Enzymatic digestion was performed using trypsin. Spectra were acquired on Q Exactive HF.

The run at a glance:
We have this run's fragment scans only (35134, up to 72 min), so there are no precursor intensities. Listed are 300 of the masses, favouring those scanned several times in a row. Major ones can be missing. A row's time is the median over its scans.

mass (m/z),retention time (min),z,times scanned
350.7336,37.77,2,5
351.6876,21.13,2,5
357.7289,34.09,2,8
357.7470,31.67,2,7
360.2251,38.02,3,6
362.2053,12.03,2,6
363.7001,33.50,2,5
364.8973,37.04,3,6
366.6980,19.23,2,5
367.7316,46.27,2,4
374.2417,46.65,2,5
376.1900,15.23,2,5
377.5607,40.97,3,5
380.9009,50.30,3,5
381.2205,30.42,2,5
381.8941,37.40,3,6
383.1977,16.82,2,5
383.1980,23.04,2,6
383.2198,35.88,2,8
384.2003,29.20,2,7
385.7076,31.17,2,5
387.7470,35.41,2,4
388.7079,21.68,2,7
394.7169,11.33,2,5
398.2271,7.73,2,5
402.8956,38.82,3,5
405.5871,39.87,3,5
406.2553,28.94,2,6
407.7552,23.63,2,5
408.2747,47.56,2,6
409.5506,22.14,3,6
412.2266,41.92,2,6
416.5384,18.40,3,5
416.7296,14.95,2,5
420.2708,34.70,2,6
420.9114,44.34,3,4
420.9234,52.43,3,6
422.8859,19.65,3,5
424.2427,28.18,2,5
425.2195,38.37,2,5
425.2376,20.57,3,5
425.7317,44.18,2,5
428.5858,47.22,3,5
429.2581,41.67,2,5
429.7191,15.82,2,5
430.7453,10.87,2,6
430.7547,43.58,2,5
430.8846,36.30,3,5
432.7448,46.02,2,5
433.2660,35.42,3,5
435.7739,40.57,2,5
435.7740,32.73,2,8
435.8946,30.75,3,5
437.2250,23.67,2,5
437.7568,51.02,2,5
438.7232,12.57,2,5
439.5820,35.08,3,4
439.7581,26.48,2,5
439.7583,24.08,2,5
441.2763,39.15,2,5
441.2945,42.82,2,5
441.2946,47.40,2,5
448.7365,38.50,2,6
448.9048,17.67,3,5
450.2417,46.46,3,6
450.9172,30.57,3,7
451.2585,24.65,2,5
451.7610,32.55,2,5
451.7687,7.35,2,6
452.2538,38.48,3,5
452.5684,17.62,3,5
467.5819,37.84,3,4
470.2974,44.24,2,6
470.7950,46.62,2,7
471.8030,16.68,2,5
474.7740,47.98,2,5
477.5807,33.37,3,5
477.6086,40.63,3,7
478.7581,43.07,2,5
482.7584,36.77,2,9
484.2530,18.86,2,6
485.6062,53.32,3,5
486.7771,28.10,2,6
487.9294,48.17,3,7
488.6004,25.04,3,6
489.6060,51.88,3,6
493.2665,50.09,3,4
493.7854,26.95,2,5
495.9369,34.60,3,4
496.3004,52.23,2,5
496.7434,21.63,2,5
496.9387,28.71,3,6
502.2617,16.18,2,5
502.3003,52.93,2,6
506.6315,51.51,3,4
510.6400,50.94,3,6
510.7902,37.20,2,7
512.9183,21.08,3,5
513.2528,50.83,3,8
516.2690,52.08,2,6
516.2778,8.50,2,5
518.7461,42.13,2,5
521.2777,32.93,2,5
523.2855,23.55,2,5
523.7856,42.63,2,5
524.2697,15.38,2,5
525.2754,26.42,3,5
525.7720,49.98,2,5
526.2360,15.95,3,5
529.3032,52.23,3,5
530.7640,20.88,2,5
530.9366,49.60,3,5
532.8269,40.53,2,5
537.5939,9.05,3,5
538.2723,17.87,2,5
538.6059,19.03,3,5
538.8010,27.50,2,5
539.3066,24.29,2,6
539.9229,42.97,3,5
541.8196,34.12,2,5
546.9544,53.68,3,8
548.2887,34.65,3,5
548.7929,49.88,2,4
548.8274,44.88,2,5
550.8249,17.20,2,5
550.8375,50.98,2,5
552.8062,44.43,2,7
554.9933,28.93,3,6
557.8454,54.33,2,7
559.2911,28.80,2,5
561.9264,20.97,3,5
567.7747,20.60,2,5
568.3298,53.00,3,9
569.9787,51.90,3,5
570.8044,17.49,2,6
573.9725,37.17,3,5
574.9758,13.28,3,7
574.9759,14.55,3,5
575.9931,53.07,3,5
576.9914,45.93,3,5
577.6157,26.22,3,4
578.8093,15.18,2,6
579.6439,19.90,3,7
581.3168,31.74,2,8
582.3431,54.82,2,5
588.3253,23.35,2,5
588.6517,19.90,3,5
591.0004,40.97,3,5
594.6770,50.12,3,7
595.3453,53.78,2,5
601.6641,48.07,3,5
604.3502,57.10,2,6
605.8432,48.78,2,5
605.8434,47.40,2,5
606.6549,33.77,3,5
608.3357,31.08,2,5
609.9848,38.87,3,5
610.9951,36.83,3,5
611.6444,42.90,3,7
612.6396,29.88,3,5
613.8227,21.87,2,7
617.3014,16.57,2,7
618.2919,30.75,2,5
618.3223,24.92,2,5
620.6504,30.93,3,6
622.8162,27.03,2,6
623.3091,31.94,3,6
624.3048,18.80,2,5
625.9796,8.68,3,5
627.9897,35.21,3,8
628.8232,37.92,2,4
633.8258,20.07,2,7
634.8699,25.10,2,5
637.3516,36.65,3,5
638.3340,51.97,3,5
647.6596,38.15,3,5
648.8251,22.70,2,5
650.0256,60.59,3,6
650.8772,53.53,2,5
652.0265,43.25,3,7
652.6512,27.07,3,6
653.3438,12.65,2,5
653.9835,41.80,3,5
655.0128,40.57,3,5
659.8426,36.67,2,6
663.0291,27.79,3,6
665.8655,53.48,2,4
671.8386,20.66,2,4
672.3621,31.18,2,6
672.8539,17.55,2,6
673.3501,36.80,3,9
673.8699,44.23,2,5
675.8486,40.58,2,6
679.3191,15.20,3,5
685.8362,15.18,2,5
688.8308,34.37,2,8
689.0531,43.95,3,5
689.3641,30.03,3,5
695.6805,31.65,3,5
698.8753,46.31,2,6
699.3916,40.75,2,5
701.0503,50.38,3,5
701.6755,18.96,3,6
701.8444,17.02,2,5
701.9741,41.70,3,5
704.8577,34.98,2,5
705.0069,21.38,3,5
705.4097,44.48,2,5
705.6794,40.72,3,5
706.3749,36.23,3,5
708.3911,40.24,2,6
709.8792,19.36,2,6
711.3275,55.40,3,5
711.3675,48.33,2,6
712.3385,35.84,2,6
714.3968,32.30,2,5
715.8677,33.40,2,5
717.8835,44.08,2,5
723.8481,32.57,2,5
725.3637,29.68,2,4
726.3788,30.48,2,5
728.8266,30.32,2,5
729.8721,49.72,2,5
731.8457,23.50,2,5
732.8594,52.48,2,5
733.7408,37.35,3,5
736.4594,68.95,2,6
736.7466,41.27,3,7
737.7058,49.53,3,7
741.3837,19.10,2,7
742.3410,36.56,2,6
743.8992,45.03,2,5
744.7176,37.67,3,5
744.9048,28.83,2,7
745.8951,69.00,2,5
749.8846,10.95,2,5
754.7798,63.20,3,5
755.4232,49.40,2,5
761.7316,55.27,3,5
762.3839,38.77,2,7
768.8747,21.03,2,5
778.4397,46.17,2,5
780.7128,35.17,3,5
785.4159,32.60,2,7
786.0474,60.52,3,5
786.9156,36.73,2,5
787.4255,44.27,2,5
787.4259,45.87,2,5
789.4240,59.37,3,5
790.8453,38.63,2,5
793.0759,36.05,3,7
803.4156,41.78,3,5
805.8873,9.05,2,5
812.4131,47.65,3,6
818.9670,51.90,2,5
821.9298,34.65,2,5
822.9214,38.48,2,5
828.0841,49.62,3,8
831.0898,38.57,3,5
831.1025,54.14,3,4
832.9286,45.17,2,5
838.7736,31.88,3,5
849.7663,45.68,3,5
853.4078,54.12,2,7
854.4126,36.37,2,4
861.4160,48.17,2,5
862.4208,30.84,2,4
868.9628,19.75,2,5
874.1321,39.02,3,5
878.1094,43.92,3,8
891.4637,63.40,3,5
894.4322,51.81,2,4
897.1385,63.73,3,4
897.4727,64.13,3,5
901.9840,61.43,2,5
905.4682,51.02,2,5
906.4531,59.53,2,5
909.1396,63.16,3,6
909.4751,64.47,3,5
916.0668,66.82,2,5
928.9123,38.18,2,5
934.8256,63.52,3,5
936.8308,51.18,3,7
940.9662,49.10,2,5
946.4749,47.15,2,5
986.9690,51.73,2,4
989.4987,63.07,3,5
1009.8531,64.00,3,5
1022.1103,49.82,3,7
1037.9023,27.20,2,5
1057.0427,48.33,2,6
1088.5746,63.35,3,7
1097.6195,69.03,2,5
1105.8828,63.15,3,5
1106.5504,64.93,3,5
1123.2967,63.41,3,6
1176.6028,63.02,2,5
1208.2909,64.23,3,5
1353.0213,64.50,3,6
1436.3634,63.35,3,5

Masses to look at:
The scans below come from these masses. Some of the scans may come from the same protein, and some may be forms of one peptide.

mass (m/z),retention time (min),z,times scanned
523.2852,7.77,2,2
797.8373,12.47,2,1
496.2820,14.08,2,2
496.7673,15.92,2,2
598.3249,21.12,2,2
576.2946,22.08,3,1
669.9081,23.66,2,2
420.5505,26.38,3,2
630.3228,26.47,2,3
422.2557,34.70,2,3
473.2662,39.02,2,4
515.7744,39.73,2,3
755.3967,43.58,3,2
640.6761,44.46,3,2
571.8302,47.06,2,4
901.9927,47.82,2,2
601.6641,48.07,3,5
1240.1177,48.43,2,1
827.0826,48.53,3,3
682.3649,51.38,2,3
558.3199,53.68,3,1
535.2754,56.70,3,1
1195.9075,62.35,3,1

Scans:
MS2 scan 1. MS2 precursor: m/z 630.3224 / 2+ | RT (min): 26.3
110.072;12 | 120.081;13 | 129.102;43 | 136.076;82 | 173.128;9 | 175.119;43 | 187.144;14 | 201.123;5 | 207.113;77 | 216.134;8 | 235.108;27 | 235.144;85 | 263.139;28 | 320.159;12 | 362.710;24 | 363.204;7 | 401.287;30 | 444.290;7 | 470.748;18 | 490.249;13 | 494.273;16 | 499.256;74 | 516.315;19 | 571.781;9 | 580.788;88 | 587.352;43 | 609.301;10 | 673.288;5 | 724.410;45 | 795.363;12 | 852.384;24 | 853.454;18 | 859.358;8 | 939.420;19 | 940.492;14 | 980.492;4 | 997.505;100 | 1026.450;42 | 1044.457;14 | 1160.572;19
Best hit: VYGSEHADILR
Match confidence: 0.99
Identified fragments: 997.51 -> y9; 580.79 -> y10 2+; 235.14 -> a2; 136.08 -> Y immonium; 499.26 -> y9 2+; 724.41 -> y6; 175.12 -> y1; 587.35 -> y5; 401.29 -> y3; 263.14 -> b2; 362.71 -> y6 2+; 516.32 -> y4; 1160.57 -> y10; 470.75 -> y8 2+; 853.45 -> y7; 940.49 -> y8; 490.25 -> y9-H2O 2+; 320.16 -> b3; 110.07 -> H immonium; 571.78 -> y10-H2O 2+; 859.36 -> b8; 673.29 -> b6
Likely interfering peptide: SFSSGGEDGYVR (2+, m/z 630.78): 235.11 -> b2; 494.27 -> y4; 609.30 -> y5; 795.36 -> y7; 852.38 -> y8; 939.42 -> y9; 1026.45 -> y10

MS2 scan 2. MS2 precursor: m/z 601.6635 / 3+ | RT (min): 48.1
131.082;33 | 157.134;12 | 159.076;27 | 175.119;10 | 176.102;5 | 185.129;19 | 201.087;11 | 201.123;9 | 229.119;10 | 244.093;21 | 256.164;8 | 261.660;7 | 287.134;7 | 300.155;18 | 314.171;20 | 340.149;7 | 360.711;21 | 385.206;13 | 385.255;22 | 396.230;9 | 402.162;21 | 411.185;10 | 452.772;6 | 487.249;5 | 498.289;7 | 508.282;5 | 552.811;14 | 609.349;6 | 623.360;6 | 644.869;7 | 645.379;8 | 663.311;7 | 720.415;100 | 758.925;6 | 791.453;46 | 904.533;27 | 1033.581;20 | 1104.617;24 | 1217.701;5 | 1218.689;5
Best hit: no peptide assigned

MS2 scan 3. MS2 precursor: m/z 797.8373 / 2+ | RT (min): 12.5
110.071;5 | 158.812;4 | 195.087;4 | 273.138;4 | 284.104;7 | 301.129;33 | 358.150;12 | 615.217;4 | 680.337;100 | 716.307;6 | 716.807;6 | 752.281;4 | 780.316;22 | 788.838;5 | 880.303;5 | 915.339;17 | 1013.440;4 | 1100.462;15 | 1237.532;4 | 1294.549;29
Best hit: YHGHSMSDPGSTYR
Match confidence: 0.90
Identified fragments: 680.34 -> y6; 301.13 -> b2; 1294.55 -> y12; 915.34 -> b8; 1100.46 -> y10; 358.15 -> b3; 716.81 -> y13 2+ M+1; 716.31 -> y13 2+; 110.07 -> H immonium; 788.84 -> precursor-H2O 2+; 1237.53 -> y11; 1013.44 -> y9; 195.09 -> int(HG); 273.14 -> a2

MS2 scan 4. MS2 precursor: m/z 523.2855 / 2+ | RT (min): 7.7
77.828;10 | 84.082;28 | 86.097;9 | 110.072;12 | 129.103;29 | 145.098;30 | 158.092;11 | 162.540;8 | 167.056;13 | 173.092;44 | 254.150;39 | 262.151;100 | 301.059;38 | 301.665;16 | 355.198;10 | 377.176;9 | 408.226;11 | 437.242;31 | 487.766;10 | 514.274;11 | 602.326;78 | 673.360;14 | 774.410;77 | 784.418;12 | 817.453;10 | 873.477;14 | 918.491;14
Best hit: ATVTAPKDSR
Match confidence: 0.99
Identified fragments: 262.15 -> y2; 602.33 -> y5; 774.41 -> y7; 173.09 -> b2; 254.15 -> b3-H2O; 437.24 -> y8 2+; 145.10 -> a2; 84.08 -> K-NH3 immonium; 301.67 -> y5 2+; 873.48 -> y8; 673.36 -> y6; 784.42 -> b8; 514.27 -> precursor-H2O 2+; 158.09 -> y1-NH3; 355.20 -> b4-H2O; 487.77 -> y9 2+; 377.18 -> y3

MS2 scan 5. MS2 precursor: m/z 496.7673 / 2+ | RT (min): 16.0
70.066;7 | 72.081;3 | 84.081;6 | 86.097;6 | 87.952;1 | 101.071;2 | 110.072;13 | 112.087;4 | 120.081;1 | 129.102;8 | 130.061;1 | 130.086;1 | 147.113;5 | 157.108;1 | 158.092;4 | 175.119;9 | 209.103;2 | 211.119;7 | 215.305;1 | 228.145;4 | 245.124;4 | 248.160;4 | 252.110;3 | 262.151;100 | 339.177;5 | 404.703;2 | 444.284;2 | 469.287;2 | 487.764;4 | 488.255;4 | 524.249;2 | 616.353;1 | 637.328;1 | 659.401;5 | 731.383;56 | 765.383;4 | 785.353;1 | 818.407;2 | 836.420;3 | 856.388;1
Best hit: ARQIFDSR
Match confidence: 0.99
Identified fragments: 262.15 -> y2; 731.38 -> b6; 175.12 -> y1; 211.12 -> b2-NH3; 86.10 -> L/I immonium; 339.18 -> b3-NH3; 488.26 -> precursor-NH3 2+; 245.12 -> y2-NH3; 765.38 -> y6; 158.09 -> y1-NH3; 228.15 -> b2; 487.76 -> precursor-H2O 2+; 112.09 -> R-NH3 immonium; 524.25 -> y4; 469.29 -> b4; 818.41 -> b7; 101.07 -> Q immonium; 157.11 -> y1-H2O; 616.35 -> b5; 637.33 -> y5; 120.08 -> F immonium

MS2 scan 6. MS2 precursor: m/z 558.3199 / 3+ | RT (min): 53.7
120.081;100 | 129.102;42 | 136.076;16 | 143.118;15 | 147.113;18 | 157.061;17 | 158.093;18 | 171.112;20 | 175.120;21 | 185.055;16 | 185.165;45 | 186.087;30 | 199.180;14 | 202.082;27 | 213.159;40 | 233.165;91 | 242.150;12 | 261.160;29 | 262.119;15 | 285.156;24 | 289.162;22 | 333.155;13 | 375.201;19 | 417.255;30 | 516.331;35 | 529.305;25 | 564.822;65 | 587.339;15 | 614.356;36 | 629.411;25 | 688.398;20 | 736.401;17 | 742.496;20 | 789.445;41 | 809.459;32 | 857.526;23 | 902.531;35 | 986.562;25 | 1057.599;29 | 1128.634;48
Best hit: LFNAVAAEDLIVKGGR
Match confidence: 0.99
Identified fragments: 120.08 -> F immonium; 233.17 -> a2; 564.82 -> y11 2+; 1128.63 -> y11; 185.17 -> int(IV-CO); 213.16 -> int(IV); 614.36 -> y12 2+; 516.33 -> y5; 417.26 -> y4; 186.09 -> int(NA); 1057.60 -> y10; 261.16 -> b2; 529.31 -> y10 2+; 629.41 -> y6; 986.56 -> y9; 285.16 -> int(NAV); 857.53 -> y8; 289.16 -> y3; 175.12 -> y1; 742.50 -> y7; 171.11 -> int(AV); 375.20 -> b3; 158.09 -> y1-NH3; 143.12 -> int(AV-CO); 262.12 -> int(FN); 333.16 -> int(FNA); 242.15 -> int(AVA)

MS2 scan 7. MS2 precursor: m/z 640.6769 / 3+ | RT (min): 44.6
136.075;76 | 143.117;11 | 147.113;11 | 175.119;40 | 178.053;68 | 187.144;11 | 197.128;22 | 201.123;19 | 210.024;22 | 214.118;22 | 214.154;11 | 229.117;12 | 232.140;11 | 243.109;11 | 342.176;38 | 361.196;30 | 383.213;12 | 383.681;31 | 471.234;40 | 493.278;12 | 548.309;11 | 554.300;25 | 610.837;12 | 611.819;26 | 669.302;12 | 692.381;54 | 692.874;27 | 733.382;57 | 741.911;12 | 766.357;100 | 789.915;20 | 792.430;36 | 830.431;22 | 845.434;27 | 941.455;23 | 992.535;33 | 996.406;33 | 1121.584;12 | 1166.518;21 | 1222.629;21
Best hit: VNQIGSVTESIEAVKMSK
Match confidence: 0.99
Identified fragments: 733.38 -> y14 2+; 342.18 -> b3; 792.43 -> y7; 992.54 -> y9; 845.43 -> y16-NH3 2+; 611.82 -> y11 2+; 214.12 -> b2; 1222.63 -> y11; 789.92 -> y15 2+; 493.28 -> y4; 1121.58 -> y10; 147.11 -> y1

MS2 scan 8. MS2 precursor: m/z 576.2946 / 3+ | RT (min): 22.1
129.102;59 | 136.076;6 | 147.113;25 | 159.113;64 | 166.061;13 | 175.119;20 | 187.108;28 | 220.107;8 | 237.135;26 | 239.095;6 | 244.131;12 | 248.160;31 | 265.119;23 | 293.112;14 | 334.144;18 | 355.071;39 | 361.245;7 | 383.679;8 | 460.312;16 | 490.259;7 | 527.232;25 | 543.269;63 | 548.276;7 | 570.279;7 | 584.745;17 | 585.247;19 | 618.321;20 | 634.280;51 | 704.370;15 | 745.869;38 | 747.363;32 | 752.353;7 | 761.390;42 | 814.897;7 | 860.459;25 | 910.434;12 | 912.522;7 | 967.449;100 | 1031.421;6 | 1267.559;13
Best hit: VHEREN(+0.98)TGEVDVLTK
Match confidence: 0.95
Identified fragments: 543.27 -> y14 3+; 129.10 -> y1-H2O; 634.28 -> b11 2+; 745.87 -> y13 2+; 248.16 -> y2; 237.14 -> b2; 527.23 -> b9 2+; 147.11 -> y1; 460.31 -> y4; 1267.56 -> b11; 383.68 -> b6 2+; 361.25 -> y3

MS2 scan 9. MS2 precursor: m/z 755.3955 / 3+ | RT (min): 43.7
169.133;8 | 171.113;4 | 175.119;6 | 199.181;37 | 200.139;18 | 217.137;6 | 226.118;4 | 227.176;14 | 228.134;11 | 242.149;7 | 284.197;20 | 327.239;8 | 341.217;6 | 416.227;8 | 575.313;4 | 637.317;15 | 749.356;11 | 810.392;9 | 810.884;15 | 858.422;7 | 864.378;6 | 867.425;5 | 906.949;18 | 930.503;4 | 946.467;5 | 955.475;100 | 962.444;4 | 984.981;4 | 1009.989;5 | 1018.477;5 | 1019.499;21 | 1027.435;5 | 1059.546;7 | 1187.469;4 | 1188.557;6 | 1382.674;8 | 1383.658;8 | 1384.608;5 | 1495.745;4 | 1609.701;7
Best hit: LIGAPPGYVGHE(+14.02)EGGQLTEAVR
Match confidence: 0.30
Identified fragments: 955.48 -> y18 2+; 199.18 -> a2; 1019.50 -> y20 2+; 284.20 -> b3; 906.95 -> y17 2+; 227.18 -> b2; 858.42 -> y16 2+; 242.15 -> int(QL); 1059.55 -> y10; 175.12 -> y1; 946.47 -> y18-H2O 2+; 226.12 -> int(GAP); 575.31 -> y5; 171.11 -> int(IG); 930.50 -> y9; 1495.75 -> y14

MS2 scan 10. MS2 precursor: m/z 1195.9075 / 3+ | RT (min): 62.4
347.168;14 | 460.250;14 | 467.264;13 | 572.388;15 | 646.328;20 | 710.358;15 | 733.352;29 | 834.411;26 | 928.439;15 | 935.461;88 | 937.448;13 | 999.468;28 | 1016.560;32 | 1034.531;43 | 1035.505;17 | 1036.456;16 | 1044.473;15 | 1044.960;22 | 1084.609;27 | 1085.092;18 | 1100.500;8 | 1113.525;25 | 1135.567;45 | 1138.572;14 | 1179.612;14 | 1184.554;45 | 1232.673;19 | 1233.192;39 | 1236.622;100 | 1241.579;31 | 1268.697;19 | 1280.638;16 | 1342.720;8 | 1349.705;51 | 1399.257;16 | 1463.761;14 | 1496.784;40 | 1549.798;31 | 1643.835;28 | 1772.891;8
Best hit: HTGPGVLSMANSGEDTNGSQFFITTVTTSWLDGR with an M+2 precursor
Match confidence: 0.55
Close rivals: HTGPGVLSMANSGEDTN(+0.98)GSQFFITTVTTSWLDGR with an M+1 precursor (0.25); HTGPGVLSMANSGEDTNGSQ(+0.98)FFITTVTTSWLDGR with an M+1 precursor (0.10)
Identified fragments (top candidate): 1236.62 -> y11; 935.46 -> y8; 1349.71 -> y12; 1135.57 -> y10; 1034.53 -> y9; 1496.78 -> y13; 733.35 -> y6; 1643.84 -> y14; 834.41 -> y7; 646.33 -> y5; 1044.47 -> b21 2+; 460.25 -> y4; 347.17 -> y3

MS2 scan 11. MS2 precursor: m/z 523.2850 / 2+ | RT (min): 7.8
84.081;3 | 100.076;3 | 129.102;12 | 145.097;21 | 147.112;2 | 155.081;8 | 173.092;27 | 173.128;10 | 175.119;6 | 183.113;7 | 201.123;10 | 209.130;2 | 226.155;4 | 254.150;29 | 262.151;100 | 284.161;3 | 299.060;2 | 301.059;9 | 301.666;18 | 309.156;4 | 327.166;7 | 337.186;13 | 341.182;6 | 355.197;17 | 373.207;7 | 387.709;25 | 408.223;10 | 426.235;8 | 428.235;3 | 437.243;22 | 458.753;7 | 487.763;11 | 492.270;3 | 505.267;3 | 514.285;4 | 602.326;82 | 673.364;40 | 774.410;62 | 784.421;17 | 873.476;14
Same precursor as scan 4 and at about the same time. Recurring here: scan 4's y2, y5, y5 2+, y6, y7, y8, y8 2+ and y9 2+.
Best hit: ATVTAPKDSR
Match confidence: 0.99
Identified fragments: 262.15 -> y2; 602.33 -> y5; 774.41 -> y7; 673.36 -> y6; 254.15 -> b3-H2O; 173.09 -> b2; 387.71 -> y7 2+; 437.24 -> y8 2+; 145.10 -> a2; 301.67 -> y5 2+; 784.42 -> b8; 355.20 -> b4-H2O; 873.48 -> y8; 337.19 -> y6 2+; 487.76 -> y9 2+; 173.13 -> int(TV-CO); 201.12 -> int(TV); 155.08 -> b2-H2O; 426.24 -> b5-H2O; 183.11 -> int(TV-H2O); 373.21 -> b4; 341.18 -> int(PKD); 175.12 -> y1; 514.29 -> precursor-H2O 2+; 226.16 -> int(PK); 84.08 -> K-NH3 immonium; 505.27 -> y4; 428.24 -> y8-H2O 2+

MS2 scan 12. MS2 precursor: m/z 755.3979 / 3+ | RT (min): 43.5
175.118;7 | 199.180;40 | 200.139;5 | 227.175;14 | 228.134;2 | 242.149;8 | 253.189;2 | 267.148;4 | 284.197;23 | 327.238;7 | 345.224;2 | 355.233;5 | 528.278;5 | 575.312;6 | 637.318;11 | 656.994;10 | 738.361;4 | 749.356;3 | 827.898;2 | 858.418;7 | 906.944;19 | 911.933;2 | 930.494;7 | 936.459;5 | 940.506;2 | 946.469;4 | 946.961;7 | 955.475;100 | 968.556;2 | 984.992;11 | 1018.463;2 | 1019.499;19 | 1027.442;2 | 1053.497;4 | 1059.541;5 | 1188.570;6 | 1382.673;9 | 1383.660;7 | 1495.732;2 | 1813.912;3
Best hit: unknown

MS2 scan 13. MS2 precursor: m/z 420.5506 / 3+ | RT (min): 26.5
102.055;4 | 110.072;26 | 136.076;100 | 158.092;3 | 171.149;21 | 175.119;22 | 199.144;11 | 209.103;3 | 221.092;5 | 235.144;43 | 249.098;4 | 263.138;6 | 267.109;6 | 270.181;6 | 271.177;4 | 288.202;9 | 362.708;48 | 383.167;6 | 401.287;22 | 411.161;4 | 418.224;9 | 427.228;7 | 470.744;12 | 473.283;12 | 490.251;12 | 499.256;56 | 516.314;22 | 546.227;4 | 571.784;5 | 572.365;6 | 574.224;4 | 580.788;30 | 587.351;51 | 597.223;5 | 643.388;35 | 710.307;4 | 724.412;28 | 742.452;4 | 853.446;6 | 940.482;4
The same neutral mass as scan 1, at another charge and at about the same time. Recurring here: scan 1's y5, y6, y6 2+, y7, y8, y8 2+, y9 2+ and y10 2+.
Best hit: VYGSEHADILR
Match confidence: 0.99
Identified fragments: 136.08 -> Y immonium; 499.26 -> y9 2+; 587.35 -> y5; 362.71 -> y6 2+; 235.14 -> a2; 580.79 -> y10 2+; 724.41 -> y6; 110.07 -> H immonium; 175.12 -> y1; 401.29 -> y3; 516.31 -> y4; 490.25 -> y9-H2O 2+; 470.74 -> y8 2+; 418.22 -> y7-H2O 2+; 288.20 -> y2; 427.23 -> y7 2+; 267.11 -> int(EH); 853.45 -> y7; 263.14 -> b2; 221.09 -> int(YG); 571.78 -> y10-H2O 2+; 411.16 -> int(GSEH); 102.06 -> E immonium; 940.48 -> y8; 249.10 -> int(EH-H2O); 271.18 -> y2-NH3; 209.10 -> int(HA); 158.09 -> y1-NH3

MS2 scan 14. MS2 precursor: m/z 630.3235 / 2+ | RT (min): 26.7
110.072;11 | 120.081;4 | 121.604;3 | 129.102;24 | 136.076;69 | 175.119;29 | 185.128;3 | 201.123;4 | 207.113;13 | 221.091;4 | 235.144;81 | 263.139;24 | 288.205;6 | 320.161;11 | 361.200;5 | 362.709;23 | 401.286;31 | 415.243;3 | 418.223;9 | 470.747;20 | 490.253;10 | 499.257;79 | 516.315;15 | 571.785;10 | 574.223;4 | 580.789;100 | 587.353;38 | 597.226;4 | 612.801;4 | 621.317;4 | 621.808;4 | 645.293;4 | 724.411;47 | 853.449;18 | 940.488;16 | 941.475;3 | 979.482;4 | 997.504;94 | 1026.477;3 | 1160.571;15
The same precursor as scan 1 and at about the same time. Shared peaks include that scan's y6 2+, y7, y8, y8 2+, y9, y9 2+, y10 and y10 2+.
Best hit: VYGSEHADILR
Match confidence: 0.99
Identified fragments: 580.79 -> y10 2+; 997.50 -> y9; 235.14 -> a2; 499.26 -> y9 2+; 136.08 -> Y immonium; 724.41 -> y6; 587.35 -> y5; 401.29 -> y3; 175.12 -> y1; 263.14 -> b2; 362.71 -> y6 2+; 470.75 -> y8 2+; 853.45 -> y7; 940.49 -> y8; 1160.57 -> y10; 516.32 -> y4; 110.07 -> H immonium; 320.16 -> b3; 571.79 -> y10-H2O 2+; 490.25 -> y9-H2O 2+; 418.22 -> y7-H2O 2+; 288.21 -> y2; 621.32 -> precursor-H2O 2+; 221.09 -> int(YG); 621.81 -> precursor-NH3 2+

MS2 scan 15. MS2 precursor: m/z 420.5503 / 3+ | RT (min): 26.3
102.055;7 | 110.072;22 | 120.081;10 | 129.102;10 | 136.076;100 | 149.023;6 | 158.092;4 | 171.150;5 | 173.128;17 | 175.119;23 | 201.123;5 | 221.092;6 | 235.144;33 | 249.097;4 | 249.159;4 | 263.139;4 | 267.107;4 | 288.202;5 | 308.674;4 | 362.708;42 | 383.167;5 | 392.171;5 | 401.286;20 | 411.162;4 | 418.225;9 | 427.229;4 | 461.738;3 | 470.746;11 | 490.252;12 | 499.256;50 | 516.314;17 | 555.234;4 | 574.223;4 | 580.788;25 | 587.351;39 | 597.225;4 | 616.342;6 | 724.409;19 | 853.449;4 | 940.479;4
The same precursor as scan 13 and at about the same time. Recurring here: scan 13's y6, y6 2+, y7, y7 2+, y8, y8 2+, y9 2+ and y10 2+.
Best hit: VYGSEHADILR
Match confidence: 0.99
Identified fragments: 136.08 -> Y immonium; 499.26 -> y9 2+; 362.71 -> y6 2+; 587.35 -> y5; 235.14 -> a2; 580.79 -> y10 2+; 175.12 -> y1; 110.07 -> H immonium; 401.29 -> y3; 724.41 -> y6; 516.31 -> y4; 490.25 -> y9-H2O 2+; 470.75 -> y8 2+; 418.23 -> y7-H2O 2+; 102.06 -> E immonium; 221.09 -> int(YG); 288.20 -> y2; 158.09 -> y1-NH3; 427.23 -> y7 2+; 411.16 -> int(GSEH); 267.11 -> int(EH); 940.48 -> y8; 853.45 -> y7; 249.10 -> int(EH-H2O); 263.14 -> b2; 461.74 -> y8-H2O 2+

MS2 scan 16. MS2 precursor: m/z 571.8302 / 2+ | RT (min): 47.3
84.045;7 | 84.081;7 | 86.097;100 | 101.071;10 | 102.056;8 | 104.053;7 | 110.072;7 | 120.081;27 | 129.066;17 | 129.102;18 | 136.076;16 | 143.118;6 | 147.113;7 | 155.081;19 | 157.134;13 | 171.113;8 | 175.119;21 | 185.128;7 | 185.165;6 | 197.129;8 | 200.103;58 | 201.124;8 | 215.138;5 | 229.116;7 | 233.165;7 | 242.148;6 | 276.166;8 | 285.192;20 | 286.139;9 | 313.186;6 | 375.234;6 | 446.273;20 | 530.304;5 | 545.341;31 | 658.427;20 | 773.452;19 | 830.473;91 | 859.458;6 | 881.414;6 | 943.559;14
Best hit: AQLDGSLLGLR
Match confidence: 0.55
Identified fragments: 86.10 -> L/I immonium; 830.47 -> y8; 200.10 -> b2; 175.12 -> y1; 285.19 -> a3; 658.43 -> y6; 943.56 -> y9; 101.07 -> Q immonium; 286.14 -> int(LDG); 201.12 -> int(SL); 171.11 -> int(LG); 84.05 -> Q-NH3 immonium; 229.12 -> int(LD); 313.19 -> b3; 242.15 -> int(QL); 143.12 -> int(LG-CO)

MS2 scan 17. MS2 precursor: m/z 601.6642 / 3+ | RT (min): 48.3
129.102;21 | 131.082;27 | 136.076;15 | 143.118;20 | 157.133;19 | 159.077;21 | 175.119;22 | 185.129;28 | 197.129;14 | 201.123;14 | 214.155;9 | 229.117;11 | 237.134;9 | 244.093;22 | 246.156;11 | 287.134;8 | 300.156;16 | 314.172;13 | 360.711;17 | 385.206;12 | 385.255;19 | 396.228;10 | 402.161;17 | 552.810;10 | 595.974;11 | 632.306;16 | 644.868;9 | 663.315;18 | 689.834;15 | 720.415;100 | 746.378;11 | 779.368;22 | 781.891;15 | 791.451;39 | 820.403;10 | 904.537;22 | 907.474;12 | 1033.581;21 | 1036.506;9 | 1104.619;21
Best hit: unassigned

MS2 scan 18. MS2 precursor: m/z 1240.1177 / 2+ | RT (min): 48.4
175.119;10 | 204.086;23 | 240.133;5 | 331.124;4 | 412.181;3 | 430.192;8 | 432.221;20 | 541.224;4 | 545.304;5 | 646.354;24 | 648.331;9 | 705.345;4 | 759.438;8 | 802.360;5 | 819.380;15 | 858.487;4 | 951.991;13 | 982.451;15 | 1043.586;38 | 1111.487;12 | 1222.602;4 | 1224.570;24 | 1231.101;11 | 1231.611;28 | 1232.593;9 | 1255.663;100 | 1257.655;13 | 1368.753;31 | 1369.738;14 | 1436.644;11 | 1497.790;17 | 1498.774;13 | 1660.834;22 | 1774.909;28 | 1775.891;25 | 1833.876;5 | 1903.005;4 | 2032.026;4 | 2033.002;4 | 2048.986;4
Best hit: SSSSVEKNYELPDGQVITIGAER
Match confidence: 0.99
Identified fragments: 1255.66 -> y12; 1043.59 -> y10; 1368.75 -> y13; 1774.91 -> y16; 1231.61 -> precursor-NH3 2+; 1224.57 -> b11; 646.35 -> y6; 1660.83 -> y15; 432.22 -> y4; 1497.79 -> y14; 819.38 -> b8; 982.45 -> b9; 951.99 -> y17 2+; 1111.49 -> b10; 1231.10 -> precursor-H2O 2+; 1436.64 -> b13; 175.12 -> y1; 430.19 -> b5-H2O; 759.44 -> y7; 802.36 -> b8-NH3; 545.30 -> y5; 1833.88 -> b17; 1903.01 -> y17; 2032.03 -> y18; 705.35 -> b7; 331.12 -> b4-H2O

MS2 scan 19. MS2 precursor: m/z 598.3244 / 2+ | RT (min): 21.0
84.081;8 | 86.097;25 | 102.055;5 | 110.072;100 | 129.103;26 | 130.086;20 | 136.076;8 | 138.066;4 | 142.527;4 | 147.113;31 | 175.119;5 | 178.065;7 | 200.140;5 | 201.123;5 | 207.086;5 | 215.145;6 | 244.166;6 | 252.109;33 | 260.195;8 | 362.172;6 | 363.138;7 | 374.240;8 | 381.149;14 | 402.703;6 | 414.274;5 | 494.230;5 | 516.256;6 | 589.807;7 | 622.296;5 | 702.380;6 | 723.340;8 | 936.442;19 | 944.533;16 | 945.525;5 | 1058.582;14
Best hit: NHLEAKENLK
Match confidence: 0.85
Close rivals: HNLEAKENLK (0.05)
Identified fragments (top candidate): 110.07 -> H immonium; 252.11 -> b2; 147.11 -> y1; 129.10 -> y1-H2O; 86.10 -> L/I immonium; 130.09 -> y1-NH3; 936.44 -> b8; 944.53 -> y8; 84.08 -> K-NH3 immonium; 374.24 -> y3; 260.20 -> y2; 589.81 -> precursor-NH3 2+; 402.70 -> b7-H2O 2+; 516.26 -> b9-H2O 2+; 102.06 -> E immonium; 494.23 -> b4; 200.14 -> int(AK)

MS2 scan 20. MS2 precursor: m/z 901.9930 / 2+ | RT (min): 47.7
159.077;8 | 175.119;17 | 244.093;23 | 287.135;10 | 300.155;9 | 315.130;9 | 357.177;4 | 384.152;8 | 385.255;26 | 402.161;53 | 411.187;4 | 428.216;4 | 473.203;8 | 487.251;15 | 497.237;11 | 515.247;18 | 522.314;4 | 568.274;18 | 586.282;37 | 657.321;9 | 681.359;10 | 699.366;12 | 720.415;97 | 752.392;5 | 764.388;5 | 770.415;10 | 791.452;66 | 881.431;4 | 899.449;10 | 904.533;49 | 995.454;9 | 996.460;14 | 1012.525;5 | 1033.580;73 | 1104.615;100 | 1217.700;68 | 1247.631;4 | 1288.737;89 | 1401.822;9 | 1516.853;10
Best hit: unassigned

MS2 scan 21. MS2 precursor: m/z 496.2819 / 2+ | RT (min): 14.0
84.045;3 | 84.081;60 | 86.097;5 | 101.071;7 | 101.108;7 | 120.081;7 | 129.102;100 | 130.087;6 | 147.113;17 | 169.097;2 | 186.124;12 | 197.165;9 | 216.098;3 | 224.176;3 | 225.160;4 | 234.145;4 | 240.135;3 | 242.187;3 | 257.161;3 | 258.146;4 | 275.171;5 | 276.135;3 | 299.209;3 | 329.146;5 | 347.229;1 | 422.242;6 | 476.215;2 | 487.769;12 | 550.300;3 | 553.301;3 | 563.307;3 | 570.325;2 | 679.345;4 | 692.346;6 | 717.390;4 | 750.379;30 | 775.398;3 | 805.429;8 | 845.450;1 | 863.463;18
Best hit: KLAEQFQK
Match confidence: 0.99
Identified fragments: 129.10 -> y1-H2O; 84.08 -> K-NH3 immonium; 750.38 -> y6; 863.46 -> y7; 147.11 -> y1; 487.77 -> precursor-NH3 2+; 120.08 -> F immonium; 101.11 -> a1; 101.07 -> Q immonium; 130.09 -> y1-NH3; 422.24 -> y3; 86.10 -> L/I immonium; 329.15 -> int(AEQ); 275.17 -> y2; 679.35 -> y5; 258.15 -> y2-NH3; 225.16 -> b2-NH3; 717.39 -> b6; 550.30 -> y4; 224.18 -> b2-H2O; 84.05 -> E-H2O immonium; 553.30 -> b5-NH3; 242.19 -> b2; 257.16 -> y2-H2O; 570.33 -> b5; 476.22 -> int(AEQF); 845.45 -> b7
Likely interfering peptide: GKIESELSK (2+, m/z 495.78): 186.12 -> b2; 234.15 -> y2; 299.21 -> b3; 347.23 -> y3; 563.31 -> y5; 692.35 -> y6; 805.43 -> y7

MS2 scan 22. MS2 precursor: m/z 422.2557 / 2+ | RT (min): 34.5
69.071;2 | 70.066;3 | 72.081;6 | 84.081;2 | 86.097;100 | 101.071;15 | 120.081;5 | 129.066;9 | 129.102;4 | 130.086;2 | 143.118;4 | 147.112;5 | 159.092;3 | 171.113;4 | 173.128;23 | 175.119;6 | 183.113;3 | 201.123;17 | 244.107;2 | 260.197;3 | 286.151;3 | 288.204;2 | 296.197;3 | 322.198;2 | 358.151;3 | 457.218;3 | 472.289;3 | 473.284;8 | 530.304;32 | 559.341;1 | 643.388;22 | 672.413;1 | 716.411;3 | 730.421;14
Best hit: ISLGGLQR
Match confidence: 0.90
Identified fragments: 86.10 -> L/I immonium; 530.30 -> y5; 173.13 -> a2; 643.39 -> y6; 201.12 -> b2; 101.07 -> Q immonium; 730.42 -> y7; 473.28 -> y4; 175.12 -> y1; 171.11 -> int(LG); 143.12 -> int(LG-CO); 183.11 -> b2-H2O; 286.15 -> y2-NH3; 296.20 -> b3-H2O; 322.20 -> y6 2+

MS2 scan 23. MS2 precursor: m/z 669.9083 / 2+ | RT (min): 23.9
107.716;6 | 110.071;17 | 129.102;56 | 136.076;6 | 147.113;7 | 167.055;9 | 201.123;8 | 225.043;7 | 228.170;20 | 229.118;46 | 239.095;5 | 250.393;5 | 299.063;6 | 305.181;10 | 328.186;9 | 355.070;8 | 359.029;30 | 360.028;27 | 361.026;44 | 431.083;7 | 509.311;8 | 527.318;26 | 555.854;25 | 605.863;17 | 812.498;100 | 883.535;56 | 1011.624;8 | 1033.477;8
Best hit: VEVKAPGILERK
Match confidence: 0.90
Identified fragments: 812.50 -> y7; 129.10 -> y1-H2O; 883.54 -> y8; 229.12 -> b2; 527.32 -> b5; 555.85 -> y10 2+; 228.17 -> int(VK); 328.19 -> b3; 1011.62 -> y9; 201.12 -> a2; 509.31 -> b5-H2O; 147.11 -> y1

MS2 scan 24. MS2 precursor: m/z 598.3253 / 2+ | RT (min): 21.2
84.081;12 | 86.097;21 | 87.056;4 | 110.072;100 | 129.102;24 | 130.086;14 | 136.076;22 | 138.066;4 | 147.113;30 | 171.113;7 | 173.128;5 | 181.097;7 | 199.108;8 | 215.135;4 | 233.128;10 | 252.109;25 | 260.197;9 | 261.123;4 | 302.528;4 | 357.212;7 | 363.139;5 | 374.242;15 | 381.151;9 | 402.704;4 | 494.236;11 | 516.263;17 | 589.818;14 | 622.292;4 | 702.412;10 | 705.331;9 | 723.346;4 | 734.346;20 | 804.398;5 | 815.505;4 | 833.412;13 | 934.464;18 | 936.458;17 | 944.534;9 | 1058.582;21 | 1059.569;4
Best hit: NHELAKENLK
Match confidence: 0.35
Close rivals: NHLEAKENLK (0.25); HNLEAKENLK (0.15)
Identified fragments (top candidate): 110.07 -> H immonium; 147.11 -> y1; 252.11 -> b2; 129.10 -> y1-H2O; 86.10 -> L/I immonium; 936.46 -> b8; 516.26 -> b9-H2O 2+; 374.24 -> y3; 130.09 -> y1-NH3; 589.82 -> precursor-NH3 2+; 84.08 -> K-NH3 immonium; 494.24 -> b4; 702.41 -> y6; 260.20 -> y2; 944.53 -> y8; 381.15 -> b3; 357.21 -> y3-NH3; 363.14 -> b3-H2O; 804.40 -> b7-H2O; 815.51 -> y7; 402.70 -> b7-H2O 2+; 87.06 -> a1

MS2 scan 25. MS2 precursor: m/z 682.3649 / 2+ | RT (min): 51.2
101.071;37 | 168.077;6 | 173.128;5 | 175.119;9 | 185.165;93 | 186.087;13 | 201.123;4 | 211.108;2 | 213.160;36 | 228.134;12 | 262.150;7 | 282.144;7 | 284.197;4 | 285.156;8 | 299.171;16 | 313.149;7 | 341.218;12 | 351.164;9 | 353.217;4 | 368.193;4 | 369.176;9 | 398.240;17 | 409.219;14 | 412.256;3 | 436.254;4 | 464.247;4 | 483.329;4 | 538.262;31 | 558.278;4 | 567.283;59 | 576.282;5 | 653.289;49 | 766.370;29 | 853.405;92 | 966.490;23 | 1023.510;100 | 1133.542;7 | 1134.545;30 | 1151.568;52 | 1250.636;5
Best hit: IVQGLSIDEFSR
Match confidence: 0.99
Identified fragments: 1023.51 -> y9; 185.17 -> a2; 853.41 -> y7; 567.28 -> y10-H2O 2+; 1151.57 -> y10; 653.29 -> y5; 101.07 -> Q immonium; 213.16 -> b2; 538.26 -> y4; 1134.55 -> y10-NH3; 766.37 -> y6; 966.49 -> y8; 398.24 -> b4; 299.17 -> int(QGL); 409.22 -> y3; 186.09 -> int(QG); 228.13 -> int(VQ); 341.22 -> b3; 175.12 -> y1; 285.16 -> int(VQG); 262.15 -> y2; 173.13 -> int(LS-CO); 1250.64 -> y11; 576.28 -> y10 2+; 201.12 -> int(LS)

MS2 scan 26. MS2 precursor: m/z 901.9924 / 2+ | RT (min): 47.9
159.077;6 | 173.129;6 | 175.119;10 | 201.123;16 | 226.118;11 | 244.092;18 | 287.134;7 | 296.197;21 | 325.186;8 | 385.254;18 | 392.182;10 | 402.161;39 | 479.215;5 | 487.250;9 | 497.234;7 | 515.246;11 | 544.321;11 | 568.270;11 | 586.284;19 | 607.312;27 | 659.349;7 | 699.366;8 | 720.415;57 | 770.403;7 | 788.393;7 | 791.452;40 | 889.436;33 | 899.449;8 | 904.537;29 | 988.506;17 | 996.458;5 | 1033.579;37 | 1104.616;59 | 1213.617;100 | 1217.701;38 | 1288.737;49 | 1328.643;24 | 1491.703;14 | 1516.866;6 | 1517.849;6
Best hit: not identified

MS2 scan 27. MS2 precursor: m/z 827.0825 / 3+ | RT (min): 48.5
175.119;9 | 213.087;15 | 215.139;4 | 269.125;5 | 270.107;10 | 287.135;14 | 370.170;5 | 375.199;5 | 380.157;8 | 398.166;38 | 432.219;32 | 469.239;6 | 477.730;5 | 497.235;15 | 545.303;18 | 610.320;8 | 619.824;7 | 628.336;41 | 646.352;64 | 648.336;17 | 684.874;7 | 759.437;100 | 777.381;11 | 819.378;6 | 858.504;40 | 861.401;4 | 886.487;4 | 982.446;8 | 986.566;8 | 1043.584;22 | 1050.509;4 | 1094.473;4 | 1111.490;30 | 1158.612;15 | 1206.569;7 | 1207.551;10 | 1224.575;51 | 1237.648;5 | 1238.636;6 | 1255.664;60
Same neutral mass as scan 18, in a different charge state and at about the same time. Shared peaks include that scan's b11, y1, y4, y5, y6, y7, y10 and y12.
Best hit: SSSSVEKNYELPDGQVITIGAER
Match confidence: 0.99
Identified fragments: 759.44 -> y7; 646.35 -> y6; 1255.66 -> y12; 1224.58 -> b11; 628.34 -> y12 2+; 858.50 -> y8; 398.17 -> int(PDGQ); 432.22 -> y4; 1111.49 -> b10; 1043.58 -> y10; 545.30 -> y5; 497.24 -> int(PDGQV); 213.09 -> int(PD); 1158.61 -> y11; 287.14 -> y2-NH3; 1207.55 -> b11-NH3; 270.11 -> int(PDG); 175.12 -> y1; 986.57 -> y9; 610.32 -> int(PDGQVI); 982.45 -> b9; 1206.57 -> b11-H2O; 619.82 -> y12-NH3 2+; 684.87 -> y13 2+; 819.38 -> b8; 1238.64 -> y12-NH3; 1237.65 -> y12-H2O; 375.20 -> y3; 1094.47 -> b10-NH3; 215.14 -> int(IT)

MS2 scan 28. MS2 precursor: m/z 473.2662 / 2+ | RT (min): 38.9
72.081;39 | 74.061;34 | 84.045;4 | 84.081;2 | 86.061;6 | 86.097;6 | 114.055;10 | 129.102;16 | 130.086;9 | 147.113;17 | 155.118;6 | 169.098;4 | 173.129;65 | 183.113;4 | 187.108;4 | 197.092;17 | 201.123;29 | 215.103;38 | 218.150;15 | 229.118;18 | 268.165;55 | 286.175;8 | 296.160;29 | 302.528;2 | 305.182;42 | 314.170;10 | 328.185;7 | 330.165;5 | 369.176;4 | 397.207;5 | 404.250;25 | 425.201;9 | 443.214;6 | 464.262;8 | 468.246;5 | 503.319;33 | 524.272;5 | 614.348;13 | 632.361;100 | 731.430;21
Best hit: (+42.01)-ATVEVVSAK
Match confidence: 0.99
Identified fragments: 632.36 -> y6; 305.18 -> y3; 72.08 -> V immonium; 215.10 -> b2; 74.06 -> T immonium; 503.32 -> y5; 201.12 -> y2-NH3; 296.16 -> b3-H2O; 404.25 -> y4; 731.43 -> y7; 229.12 -> int(VE); 197.09 -> b2-H2O; 147.11 -> y1; 129.10 -> y1-H2O; 218.15 -> y2; 614.35 -> y6-H2O; 114.06 -> b1; 314.17 -> b3; 425.20 -> b4-H2O; 130.09 -> y1-NH3; 464.26 -> precursor-H2O 2+; 286.18 -> a3; 328.19 -> int(VEV); 86.06 -> a1; 443.21 -> b4; 524.27 -> b5-H2O; 330.17 -> int(TVE); 187.11 -> a2; 84.05 -> E-H2O immonium; 84.08 -> K-NH3 immonium

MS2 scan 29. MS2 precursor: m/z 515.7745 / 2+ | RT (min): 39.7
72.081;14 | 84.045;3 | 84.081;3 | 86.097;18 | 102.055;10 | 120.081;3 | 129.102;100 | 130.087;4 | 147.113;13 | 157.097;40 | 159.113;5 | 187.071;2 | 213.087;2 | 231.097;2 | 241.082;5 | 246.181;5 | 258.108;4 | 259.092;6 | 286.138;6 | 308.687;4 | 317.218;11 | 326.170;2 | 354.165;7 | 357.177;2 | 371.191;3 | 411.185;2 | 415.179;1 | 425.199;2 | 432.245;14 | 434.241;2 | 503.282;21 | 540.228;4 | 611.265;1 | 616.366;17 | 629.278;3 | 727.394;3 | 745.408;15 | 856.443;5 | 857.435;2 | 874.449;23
Best hit: unknown

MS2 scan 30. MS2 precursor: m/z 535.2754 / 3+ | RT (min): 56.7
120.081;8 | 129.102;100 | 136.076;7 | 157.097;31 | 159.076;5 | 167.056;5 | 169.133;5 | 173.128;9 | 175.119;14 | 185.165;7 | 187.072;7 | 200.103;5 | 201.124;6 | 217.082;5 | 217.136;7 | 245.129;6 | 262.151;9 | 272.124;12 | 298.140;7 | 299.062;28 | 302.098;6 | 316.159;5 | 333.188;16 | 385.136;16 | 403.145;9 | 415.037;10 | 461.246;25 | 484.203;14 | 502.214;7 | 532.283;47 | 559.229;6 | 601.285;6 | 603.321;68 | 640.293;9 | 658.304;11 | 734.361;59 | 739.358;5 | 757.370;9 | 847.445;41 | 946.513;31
Best hit: GVDADTVVLMAAQASR
Match confidence: 0.99
Identified fragments: 129.10 -> a2; 603.32 -> y6; 734.36 -> y7; 532.28 -> y5; 847.45 -> y8; 946.51 -> y9; 157.10 -> b2; 461.25 -> y4; 333.19 -> y3; 175.12 -> y1; 272.12 -> b3; 658.30 -> b7; 640.29 -> b7-H2O; 262.15 -> y2; 173.13 -> int(TV-CO); 403.15 -> int(DADT); 757.37 -> b8; 187.07 -> int(DA); 201.12 -> int(TV); 302.10 -> int(DAD); 739.36 -> b8-H2O; 316.16 -> y3-NH3; 159.08 -> int(AS); 200.10 -> int(AQ); 217.08 -> int(DT)

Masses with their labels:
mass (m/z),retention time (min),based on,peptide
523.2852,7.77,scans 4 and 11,ATVTAPKDSR
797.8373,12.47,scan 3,YHGHSMSDPGSTYR
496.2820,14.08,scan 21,KLAEQFQK
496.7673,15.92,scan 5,ARQIFDSR
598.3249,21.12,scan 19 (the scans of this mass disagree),NHLEAKENLK
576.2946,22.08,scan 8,VHEREN(+0.98)TGEVDVLTK
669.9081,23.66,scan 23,VEVKAPGILERK
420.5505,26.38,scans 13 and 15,VYGSEHADILR
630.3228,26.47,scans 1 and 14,VYGSEHADILR
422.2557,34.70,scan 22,ISLGGLQR
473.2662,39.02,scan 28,(+42.01)-ATVEVVSAK
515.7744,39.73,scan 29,unlabelled
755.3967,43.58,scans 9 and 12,LIGAPPGYVGHE(+14.02)EGGQLTEAVR (only a guess)
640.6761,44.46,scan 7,VNQIGSVTESIEAVKMSK
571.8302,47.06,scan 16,AQLDGSLLGLR (uncertain)
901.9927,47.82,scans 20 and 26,unlabelled
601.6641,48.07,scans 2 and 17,unlabelled
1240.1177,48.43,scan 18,SSSSVEKNYELPDGQVITIGAER
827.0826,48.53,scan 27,SSSSVEKNYELPDGQVITIGAER
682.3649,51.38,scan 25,IVQGLSIDEFSR
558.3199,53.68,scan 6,LFNAVAAEDLIVKGGR
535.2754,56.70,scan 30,GVDADTVVLMAAQASR
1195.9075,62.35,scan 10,HTGPGVLSMANSGEDTNGSQFFITTVTTSWLDGR with an M+2 precursor (uncertain)